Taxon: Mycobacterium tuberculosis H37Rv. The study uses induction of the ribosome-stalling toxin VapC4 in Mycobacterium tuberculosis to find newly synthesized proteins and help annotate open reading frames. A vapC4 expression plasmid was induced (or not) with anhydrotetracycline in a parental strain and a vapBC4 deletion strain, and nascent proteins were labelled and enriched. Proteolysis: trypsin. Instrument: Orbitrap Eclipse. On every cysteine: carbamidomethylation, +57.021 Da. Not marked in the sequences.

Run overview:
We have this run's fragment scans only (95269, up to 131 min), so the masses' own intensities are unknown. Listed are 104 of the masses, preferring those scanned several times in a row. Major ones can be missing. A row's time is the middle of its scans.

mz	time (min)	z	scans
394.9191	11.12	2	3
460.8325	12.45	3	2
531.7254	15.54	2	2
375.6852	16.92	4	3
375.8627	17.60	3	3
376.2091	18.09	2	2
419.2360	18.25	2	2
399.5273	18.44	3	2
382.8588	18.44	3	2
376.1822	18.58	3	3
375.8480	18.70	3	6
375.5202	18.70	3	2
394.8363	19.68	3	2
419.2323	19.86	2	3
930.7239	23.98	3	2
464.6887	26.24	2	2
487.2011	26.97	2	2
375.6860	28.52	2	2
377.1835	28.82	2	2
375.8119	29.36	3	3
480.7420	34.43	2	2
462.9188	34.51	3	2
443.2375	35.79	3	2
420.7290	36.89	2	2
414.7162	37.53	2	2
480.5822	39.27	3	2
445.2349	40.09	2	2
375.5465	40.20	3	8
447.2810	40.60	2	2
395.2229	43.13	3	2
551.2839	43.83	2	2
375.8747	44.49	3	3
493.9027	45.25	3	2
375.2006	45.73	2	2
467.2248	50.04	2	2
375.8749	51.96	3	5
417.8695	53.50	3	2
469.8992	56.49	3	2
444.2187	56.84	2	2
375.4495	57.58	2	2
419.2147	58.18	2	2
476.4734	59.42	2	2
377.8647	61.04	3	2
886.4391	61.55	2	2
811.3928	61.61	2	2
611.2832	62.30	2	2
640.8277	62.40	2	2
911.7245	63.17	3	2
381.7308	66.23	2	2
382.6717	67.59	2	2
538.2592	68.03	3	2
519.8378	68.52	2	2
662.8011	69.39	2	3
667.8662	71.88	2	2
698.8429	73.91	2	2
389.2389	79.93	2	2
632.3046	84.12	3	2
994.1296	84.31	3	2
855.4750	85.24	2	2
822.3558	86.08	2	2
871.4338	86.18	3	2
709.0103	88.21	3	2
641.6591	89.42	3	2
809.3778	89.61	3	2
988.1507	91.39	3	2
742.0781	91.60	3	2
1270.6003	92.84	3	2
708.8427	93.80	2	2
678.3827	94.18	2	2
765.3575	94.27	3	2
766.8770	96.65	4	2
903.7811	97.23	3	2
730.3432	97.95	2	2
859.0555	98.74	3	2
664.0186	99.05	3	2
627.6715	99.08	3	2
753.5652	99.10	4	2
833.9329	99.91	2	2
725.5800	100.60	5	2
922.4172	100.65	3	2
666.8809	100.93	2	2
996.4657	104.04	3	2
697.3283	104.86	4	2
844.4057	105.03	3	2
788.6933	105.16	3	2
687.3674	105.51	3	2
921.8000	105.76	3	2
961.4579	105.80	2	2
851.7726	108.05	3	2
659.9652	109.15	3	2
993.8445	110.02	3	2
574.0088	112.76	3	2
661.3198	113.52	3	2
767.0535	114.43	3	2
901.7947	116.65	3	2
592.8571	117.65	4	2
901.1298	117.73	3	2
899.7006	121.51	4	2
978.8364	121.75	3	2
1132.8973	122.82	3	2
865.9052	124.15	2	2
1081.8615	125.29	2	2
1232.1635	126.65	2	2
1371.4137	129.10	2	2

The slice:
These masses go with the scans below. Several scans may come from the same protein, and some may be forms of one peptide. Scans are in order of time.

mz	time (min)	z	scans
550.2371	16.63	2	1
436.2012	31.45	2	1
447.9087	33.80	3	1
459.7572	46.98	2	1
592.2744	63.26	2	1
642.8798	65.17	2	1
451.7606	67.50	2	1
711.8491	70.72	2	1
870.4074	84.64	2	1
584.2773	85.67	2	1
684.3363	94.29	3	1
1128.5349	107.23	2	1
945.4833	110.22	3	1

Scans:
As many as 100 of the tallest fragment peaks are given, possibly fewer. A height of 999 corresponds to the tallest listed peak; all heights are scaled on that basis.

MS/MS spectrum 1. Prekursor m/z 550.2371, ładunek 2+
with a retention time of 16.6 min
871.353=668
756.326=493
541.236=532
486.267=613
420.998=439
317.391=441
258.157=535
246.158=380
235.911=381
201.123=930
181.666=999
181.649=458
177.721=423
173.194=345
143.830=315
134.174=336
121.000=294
Interpretation: EVDEDEHAR [0.90]
Peaks accounted for:
201.123  a2
246.158  y2
541.236  p-H2O++
756.326  y6
871.353  y7

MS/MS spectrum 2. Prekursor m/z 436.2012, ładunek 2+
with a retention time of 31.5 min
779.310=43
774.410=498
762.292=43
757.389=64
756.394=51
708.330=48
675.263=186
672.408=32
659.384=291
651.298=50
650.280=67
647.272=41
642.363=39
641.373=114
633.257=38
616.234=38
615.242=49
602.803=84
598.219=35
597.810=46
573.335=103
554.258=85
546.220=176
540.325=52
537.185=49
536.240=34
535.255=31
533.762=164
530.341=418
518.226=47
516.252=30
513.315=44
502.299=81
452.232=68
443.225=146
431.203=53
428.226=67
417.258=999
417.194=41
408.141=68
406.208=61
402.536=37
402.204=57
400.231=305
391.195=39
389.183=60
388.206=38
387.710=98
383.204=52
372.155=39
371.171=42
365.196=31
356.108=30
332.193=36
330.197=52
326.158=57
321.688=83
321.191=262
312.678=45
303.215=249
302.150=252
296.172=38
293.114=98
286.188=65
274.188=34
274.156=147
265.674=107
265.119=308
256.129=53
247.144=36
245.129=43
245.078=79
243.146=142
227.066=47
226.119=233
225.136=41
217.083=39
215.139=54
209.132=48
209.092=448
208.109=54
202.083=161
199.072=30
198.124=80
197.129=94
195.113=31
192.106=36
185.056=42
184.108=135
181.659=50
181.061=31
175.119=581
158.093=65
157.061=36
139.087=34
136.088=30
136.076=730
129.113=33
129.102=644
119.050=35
Interpretation: YGPYSER [0.90]
Peaks accounted for:
129.113  immonium R
136.076  immonium Y
158.093  y1-NH3
175.119  y1
326.158  y5++
391.195  y3
536.240  y4-H2O
554.258  y4
708.330  y6
Further peaks fit a co-eluting peptide: NKYEDEINKR [z=3] - b2 243.146, y2 303.215, b3 406.208, y3 417.258, y4 530.341, b4 535.255, b5 650.280, y5 659.384, y6 774.410

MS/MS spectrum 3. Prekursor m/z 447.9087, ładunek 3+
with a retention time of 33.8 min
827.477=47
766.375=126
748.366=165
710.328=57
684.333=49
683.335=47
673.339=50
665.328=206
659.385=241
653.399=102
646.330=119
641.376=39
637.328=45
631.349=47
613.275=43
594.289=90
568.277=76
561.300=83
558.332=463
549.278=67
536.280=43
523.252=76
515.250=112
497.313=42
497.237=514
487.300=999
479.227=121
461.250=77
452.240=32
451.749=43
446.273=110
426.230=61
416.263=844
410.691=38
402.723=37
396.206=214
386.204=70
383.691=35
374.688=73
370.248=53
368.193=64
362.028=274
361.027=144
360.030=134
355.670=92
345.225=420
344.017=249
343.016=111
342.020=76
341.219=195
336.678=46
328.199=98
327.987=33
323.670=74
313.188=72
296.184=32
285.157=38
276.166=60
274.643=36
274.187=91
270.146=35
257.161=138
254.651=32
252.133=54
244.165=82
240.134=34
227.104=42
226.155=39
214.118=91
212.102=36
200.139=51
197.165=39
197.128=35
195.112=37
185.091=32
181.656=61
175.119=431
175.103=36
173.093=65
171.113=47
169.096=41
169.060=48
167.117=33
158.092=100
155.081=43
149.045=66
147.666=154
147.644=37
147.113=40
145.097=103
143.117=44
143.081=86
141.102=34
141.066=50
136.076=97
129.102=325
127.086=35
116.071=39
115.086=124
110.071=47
Interpretation: EGAKEPATAAAAVR [0.99]
Peaks accounted for:
115.086  AA-CO internal
141.102  PA-CO internal
143.081  AA internal
143.117  AV-CO internal
145.097  AT-CO internal
155.081  AT-H2O internal
158.092  y1-NH3
169.060  b2-H2O
169.096  PA internal
171.113  AV internal
173.093  AT internal
175.119  y1
185.091  b4-NH3++
200.139  AK internal
214.118  AAA internal
227.104  EP internal
252.133  PAT-H2O internal
257.161  y2-NH3
270.146  PAT internal
274.187  y2
285.157  AAAA internal
313.188  AAAV internal
328.199  y3-NH3
345.225  y3
368.193  b4-H2O
383.691  b8-H2O++
386.204  b4
416.263  y4
487.300  y5
497.237  b5-H2O
515.250  b5
558.332  y6
594.289  b6-H2O
641.376  y7-H2O
659.385  y7
665.328  b7-H2O
683.335  b7
766.375  b8-H2O
827.477  y9

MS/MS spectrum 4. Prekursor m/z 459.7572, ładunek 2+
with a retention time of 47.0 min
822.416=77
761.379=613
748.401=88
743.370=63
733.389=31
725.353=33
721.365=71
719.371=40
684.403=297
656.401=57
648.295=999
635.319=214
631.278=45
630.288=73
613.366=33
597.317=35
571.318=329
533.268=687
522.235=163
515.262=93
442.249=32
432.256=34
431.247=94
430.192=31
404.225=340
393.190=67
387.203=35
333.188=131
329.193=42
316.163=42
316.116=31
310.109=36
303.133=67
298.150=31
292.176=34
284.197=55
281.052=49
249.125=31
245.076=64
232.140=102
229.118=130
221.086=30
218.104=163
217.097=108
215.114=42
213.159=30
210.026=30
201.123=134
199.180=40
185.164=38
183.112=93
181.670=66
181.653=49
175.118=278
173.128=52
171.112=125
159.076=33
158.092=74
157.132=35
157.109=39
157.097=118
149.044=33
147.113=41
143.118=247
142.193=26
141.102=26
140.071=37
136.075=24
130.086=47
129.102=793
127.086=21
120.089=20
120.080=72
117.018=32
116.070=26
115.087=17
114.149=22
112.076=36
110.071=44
Interpretation: AVILEAM[Oxidation]R [0.99]
Peaks accounted for:
143.118  a2
157.109  y1-H2O
158.092  y1-NH3
171.112  b2
175.118  y1
284.197  b3
329.193  y3-CH4SO
393.190  y3
522.235  y4
571.318  y5-CH4SO
635.319  y5
684.403  y6-CH4SO
748.401  y6
Further peaks fit a co-eluting peptide: GVLDEATGR [z=2] - b2 157.097, y2 232.140, y3 333.188, y4 404.225, y5 533.268, y6 648.295, y7 761.379

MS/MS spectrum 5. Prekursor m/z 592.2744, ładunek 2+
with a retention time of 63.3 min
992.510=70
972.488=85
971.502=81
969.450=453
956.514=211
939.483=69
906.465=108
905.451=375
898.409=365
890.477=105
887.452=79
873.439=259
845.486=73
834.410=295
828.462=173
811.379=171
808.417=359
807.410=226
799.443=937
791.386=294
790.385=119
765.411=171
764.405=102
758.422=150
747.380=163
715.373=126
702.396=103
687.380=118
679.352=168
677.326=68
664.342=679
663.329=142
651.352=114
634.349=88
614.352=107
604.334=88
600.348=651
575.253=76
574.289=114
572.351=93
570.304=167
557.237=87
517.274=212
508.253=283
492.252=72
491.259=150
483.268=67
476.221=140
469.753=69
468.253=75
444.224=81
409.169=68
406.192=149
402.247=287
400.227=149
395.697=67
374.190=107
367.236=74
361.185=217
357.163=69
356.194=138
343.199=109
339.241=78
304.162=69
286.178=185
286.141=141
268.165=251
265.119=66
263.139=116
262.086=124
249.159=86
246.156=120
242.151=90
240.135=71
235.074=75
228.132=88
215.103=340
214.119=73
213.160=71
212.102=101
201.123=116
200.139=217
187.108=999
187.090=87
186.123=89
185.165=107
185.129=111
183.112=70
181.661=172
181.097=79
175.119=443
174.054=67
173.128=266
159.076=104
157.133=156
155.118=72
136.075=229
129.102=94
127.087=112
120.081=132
Interpretation: DVASM[Oxidation]FDGVAR [0.99]
Peaks accounted for:
120.081  immonium F
175.119  y1
187.108  a2
215.103  b2
246.156  y2
286.141  b3
374.190  y7-CH4SO++
402.247  y4
406.192  y7++
476.221  y9-H2O++
517.274  y5
664.342  y6
747.380  y7-CH4SO
811.379  y7
834.410  y8-CH4SO
898.409  y8
905.451  y9-CH4SO
969.450  y9
Further peaks fit a co-eluting peptide: LGGGAPTLAEAAR [z=2] - b3 228.132, b5 356.194, y8 828.462, y10 956.514

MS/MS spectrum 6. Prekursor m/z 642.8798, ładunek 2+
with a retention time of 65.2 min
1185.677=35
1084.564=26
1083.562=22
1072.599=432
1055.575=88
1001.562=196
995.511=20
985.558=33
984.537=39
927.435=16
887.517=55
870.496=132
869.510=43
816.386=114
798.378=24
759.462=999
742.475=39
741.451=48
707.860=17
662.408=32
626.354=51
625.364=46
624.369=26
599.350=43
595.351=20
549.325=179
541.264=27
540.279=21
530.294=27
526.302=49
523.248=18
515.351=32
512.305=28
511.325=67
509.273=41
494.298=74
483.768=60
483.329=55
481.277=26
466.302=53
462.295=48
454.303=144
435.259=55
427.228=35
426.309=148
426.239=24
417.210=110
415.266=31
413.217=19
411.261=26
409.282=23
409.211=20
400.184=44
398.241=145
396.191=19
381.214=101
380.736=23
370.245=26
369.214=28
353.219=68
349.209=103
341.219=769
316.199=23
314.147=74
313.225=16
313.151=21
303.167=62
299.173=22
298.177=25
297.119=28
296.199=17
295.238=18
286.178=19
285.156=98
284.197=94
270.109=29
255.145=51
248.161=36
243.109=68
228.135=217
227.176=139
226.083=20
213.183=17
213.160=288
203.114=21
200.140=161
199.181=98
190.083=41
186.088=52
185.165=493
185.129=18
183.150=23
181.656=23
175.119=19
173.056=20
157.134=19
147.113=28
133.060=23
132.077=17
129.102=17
Interpretation: VLANQPISLTTK [0.99]
Peaks accounted for:
129.102  y1-H2O
147.113  y1
157.134  LA-CO internal
185.129  LA internal
185.165  a2
186.088  AN internal
213.160  b2
243.109  NQ internal
248.161  y2
284.197  b3
298.177  PIS internal
299.173  LAN internal
314.147  ANQ internal
349.209  y3
370.245  a4
381.214  b4-NH3
398.241  b4
411.261  PISL internal
426.239  QPIS internal
427.228  LANQ internal
435.259  y8-H2O++
462.295  y4
509.273  b5-NH3
526.302  b5
549.325  y5
662.408  y6
741.451  y7-H2O
759.462  y7
869.510  y8-H2O
870.496  y8-NH3
887.517  y8
984.537  y9-NH3
1001.562  y9
1055.575  y10-NH3
1072.599  y10
1185.677  y11

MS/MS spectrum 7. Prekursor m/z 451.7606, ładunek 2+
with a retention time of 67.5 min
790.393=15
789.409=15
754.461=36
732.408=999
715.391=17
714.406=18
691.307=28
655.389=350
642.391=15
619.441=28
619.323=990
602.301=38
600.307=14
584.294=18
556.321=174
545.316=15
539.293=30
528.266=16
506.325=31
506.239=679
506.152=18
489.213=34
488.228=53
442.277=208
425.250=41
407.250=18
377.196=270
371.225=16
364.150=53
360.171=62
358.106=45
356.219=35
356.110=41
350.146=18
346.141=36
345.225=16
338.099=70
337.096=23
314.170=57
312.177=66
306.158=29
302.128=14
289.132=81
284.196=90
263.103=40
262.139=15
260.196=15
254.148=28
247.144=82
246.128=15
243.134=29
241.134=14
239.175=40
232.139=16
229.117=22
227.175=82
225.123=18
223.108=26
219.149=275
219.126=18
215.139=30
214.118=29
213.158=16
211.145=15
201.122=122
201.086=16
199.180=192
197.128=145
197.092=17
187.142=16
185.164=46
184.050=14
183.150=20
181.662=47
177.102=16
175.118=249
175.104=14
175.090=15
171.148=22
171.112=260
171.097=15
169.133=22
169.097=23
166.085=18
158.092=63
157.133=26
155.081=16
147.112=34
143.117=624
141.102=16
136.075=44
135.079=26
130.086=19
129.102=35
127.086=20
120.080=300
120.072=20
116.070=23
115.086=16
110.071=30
Relative to scan 4, this peptide measures about 15.99 Da lighter. The peaks in common include scan 4's b2, b3 and y1. Shifted by that mass: that scan's y3 to 377.196, y4 to 506.239, y5 to 619.323, y6 to 732.408.
Interpretation: AVILEAMR [0.99]
Peaks accounted for:
143.117  a2
158.092  y1-NH3
171.112  b2
175.118  y1
185.164  VI-CO internal
199.180  IL-CO internal
201.086  EA internal
213.158  VI internal
215.139  LE-CO internal
225.123  LE-H2O internal
227.175  IL internal
243.134  LE internal
284.196  b3
289.132  y2-NH3
306.158  y2
314.170  LEA internal
356.219  ILE internal
360.171  y3-NH3
377.196  y3
488.228  y4-H2O
489.213  y4-NH3
506.239  y4
602.301  y5-NH3
619.323  y5
732.408  y6
Further peaks fit a co-eluting peptide: FVVNPIGR [z=2] - y2 232.139, b2 247.144, y3 345.225, y4 442.277, y5 556.321, y6 655.389, y7 754.461

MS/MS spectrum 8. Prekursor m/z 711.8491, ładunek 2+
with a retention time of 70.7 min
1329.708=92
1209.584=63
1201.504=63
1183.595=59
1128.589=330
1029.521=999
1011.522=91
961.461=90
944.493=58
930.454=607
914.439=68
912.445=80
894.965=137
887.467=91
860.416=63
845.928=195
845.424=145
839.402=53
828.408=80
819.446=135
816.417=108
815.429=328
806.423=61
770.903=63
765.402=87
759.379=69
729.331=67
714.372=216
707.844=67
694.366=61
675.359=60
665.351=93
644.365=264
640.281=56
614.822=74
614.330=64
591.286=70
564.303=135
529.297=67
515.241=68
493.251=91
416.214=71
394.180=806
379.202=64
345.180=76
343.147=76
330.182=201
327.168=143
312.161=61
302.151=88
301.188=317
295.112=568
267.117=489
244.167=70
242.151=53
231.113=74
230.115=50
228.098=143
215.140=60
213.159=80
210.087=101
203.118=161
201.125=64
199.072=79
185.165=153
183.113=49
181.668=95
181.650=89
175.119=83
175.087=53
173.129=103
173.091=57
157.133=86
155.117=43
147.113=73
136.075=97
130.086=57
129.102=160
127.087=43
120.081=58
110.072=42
Interpretation: M[Oxidation]FVVDTGQLDGPK [0.99]
Peaks accounted for:
120.081  immonium F
129.102  y1-H2O
130.086  y1-NH3
147.113  y1
231.113  b2-CH4SO
242.151  QL internal
244.167  y2
267.117  a2
295.112  b2
301.188  y3
330.182  b3-CH4SO
394.180  b3
416.214  y4
493.251  b4
529.297  y5
714.372  y7
815.429  y8
912.445  y9-H2O
930.454  y9
1011.522  y10-H2O
1029.521  y10
1128.589  y11

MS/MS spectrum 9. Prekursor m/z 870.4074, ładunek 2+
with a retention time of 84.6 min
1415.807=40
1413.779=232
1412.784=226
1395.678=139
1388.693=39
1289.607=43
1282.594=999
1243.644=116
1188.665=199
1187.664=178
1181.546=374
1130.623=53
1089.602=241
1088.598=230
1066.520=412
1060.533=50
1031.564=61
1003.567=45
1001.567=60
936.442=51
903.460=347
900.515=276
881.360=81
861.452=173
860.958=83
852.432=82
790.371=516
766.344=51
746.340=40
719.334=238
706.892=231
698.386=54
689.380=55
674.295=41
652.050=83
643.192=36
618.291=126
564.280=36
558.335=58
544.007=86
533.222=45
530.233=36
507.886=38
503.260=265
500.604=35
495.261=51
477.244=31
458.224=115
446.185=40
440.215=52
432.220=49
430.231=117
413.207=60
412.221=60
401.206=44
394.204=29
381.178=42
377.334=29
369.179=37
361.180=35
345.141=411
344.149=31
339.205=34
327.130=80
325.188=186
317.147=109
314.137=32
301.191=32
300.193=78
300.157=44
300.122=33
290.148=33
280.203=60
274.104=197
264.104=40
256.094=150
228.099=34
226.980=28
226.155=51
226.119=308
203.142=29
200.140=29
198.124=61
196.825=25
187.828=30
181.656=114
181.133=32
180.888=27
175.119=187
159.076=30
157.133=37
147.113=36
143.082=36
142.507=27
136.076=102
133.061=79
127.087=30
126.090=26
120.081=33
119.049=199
Interpretation: GTDAITDYLATDAAADR [0.99]
Peaks accounted for:
136.076  immonium Y
143.082  AA internal
159.076  b2
175.119  y1
256.094  b3-H2O
274.104  b3
290.148  y2
300.157  DAI internal
317.147  a4
327.130  b4-H2O
345.141  b4
361.180  y3
401.206  TDAI internal
430.231  a5
432.220  y4
440.215  b5-H2O
458.224  b5
503.260  y5
618.291  y6
674.295  b7
719.334  y7
790.371  y8
903.460  y9
1066.520  y10
1181.546  y11
1282.594  y12
1395.678  y13

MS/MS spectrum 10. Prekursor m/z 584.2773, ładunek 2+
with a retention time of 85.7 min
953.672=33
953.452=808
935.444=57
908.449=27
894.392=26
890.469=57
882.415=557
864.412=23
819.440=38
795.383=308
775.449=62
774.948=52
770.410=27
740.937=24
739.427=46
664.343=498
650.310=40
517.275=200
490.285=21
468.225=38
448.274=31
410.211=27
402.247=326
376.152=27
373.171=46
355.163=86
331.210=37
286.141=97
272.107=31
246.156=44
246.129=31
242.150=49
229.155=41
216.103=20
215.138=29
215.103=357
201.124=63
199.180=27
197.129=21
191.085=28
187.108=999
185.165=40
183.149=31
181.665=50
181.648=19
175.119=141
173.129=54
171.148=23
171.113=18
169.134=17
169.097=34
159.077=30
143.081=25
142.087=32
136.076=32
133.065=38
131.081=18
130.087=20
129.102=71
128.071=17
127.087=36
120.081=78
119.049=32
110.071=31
Relative to scan 5, the neutral mass is about 15.99 Da lighter. Shared peaks include that scan's b2, b3, y1, y2, y4, y5 and y6. Moved by the same mass: scan 5's y7 to 795.383, y8 to 882.415, y9 to 953.452.
Interpretation: DVASMFDGVAR [0.99]
Peaks accounted for:
120.081  immonium F
131.081  AS-CO internal
159.077  AS internal
171.113  VA internal
175.119  y1
187.108  a2
215.103  b2
246.156  y2
286.141  b3
355.163  b4-H2O
373.171  b4
402.247  y4
468.225  y9-H2O++
517.275  y5
664.343  y6
795.383  y7
864.412  y8-H2O
882.415  y8
935.444  y9-H2O
953.452  y9

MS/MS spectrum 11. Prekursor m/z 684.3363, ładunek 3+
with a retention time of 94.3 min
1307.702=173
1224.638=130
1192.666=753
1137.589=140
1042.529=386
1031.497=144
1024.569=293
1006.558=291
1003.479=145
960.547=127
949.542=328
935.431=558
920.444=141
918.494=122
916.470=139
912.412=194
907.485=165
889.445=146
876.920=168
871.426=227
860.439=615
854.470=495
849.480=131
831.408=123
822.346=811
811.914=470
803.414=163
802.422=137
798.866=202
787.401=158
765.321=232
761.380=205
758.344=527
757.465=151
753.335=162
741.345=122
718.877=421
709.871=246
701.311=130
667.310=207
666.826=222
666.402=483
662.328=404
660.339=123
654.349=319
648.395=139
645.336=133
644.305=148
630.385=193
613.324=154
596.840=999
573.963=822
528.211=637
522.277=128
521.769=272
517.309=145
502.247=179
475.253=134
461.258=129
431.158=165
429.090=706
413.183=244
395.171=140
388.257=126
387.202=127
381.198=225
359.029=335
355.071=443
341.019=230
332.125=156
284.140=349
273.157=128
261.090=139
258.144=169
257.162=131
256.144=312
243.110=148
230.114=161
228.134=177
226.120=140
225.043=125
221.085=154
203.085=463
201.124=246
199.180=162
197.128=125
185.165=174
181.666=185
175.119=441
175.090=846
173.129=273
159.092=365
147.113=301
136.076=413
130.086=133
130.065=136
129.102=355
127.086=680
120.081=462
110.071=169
Interpretation: AMEPWEDPAGISHLEIQK [0.99]
Peaks accounted for:
110.071  immonium H
129.102  y1-H2O
130.086  y1-NH3
147.113  y1
159.092  immonium W
175.090  a2
203.085  b2
226.120  PAG internal
257.162  y2-H2O
258.144  y2-NH3
332.125  b3
388.257  y3
395.171  EPW-H2O internal
413.183  EPW internal
431.158  WED internal
528.211  PWED internal
573.963  y15+++
596.840  y11++
630.385  y5
645.336  y12-H2O++
654.349  y12++
709.871  y13-H2O++
718.877  y13++
803.414  y14-NH3++
811.914  y14++
854.470  y7
860.439  y15++
949.542  y8-H2O
1006.558  y9-H2O
1024.569  y9
1192.666  y11
1307.702  y12

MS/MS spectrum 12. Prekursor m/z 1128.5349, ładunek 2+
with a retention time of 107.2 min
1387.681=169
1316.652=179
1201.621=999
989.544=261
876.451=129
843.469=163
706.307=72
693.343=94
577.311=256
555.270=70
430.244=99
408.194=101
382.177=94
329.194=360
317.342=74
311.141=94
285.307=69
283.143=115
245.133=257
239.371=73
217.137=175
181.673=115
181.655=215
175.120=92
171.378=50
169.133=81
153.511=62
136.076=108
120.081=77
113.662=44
Interpretation: LMYFANEADPDLALDFTPGR [0.99]
Peaks accounted for:
120.081  immonium F
136.076  immonium Y
175.120  y1
217.137  a2
245.133  b2
283.143  YF-CO internal
311.141  YF internal
329.194  y3
382.177  YFA internal
408.194  b3
430.244  y4
555.270  b4
577.311  y5
876.451  y8
989.544  y9
1201.621  y11
1316.652  y12
1387.681  y13

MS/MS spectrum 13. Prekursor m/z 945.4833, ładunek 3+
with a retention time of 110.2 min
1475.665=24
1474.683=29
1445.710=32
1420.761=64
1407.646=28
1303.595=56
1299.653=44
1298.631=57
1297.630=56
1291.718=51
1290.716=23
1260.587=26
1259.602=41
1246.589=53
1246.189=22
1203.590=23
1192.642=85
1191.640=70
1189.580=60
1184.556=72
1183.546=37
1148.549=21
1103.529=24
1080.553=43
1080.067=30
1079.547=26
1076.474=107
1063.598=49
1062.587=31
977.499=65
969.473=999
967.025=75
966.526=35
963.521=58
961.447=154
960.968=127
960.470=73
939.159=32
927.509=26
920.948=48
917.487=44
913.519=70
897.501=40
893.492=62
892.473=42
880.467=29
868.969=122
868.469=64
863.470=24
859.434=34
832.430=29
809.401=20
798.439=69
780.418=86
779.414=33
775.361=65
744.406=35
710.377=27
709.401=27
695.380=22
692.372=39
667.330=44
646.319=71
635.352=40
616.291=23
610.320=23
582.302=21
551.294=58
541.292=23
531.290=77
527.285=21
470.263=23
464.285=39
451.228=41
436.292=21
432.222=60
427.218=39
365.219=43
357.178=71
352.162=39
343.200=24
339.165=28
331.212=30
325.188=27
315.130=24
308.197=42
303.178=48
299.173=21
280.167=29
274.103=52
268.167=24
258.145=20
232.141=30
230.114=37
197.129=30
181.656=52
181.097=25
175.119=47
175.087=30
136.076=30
Interpretation: ELNIASVAVPPLGVGNGGLDWEDVEQR [0.99]
Peaks accounted for:
175.119  y1
197.129  VP internal
258.145  ASV internal
268.167  AVP internal
299.173  NIA internal
303.178  y2
308.197  PPL internal
339.165  b3-H2O
357.178  b3
365.219  AVPP internal
432.222  y3
464.285  PPLGV internal
470.263  b4
531.290  y4
610.320  b6-H2O
646.319  y5
710.377  b7-NH3
775.361  y6
798.439  b8
897.501  b9
920.948  y17++
960.470  y18-H2O++
960.968  y18-NH3++
961.447  y7
969.473  y18++
1076.474  y8
1303.595  y11

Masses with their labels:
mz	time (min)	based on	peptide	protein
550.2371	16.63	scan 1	EVDEDEHAR	UPF0434 protein Rv1684 (O33186)
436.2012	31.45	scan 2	YGPYSER	darG
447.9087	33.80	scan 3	EGAKEPATAAAAVR	darG
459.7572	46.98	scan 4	AVILEAM[Oxidation]R	darG
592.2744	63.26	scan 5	DVASM[Oxidation]FDGVAR	menG
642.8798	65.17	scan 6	VLANQPISLTTK	darG
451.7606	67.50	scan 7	AVILEAMR	darG
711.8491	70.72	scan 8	M[Oxidation]FVVDTGQLDGPK	darG
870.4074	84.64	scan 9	GTDAITDYLATDAAADR	darG
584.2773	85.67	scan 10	DVASMFDGVAR	menG
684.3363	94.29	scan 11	AMEPWEDPAGISHLEIQK	darG
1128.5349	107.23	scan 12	LMYFANEADPDLALDFTPGR	darG
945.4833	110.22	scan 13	ELNIASVAVPPLGVGNGGLDWEDVEQR	darG

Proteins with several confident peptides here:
- Scans 2, 3, 4, 6, 7, 8, 9, 11, 12 and 13: 9 peptides of DNA ADP-ribosyl glycohydrolase (darG, O53605). These scans cover residues 60-72, 105-131, 169-176, 184-228, 251-279 and 313-326 of its 352 residues.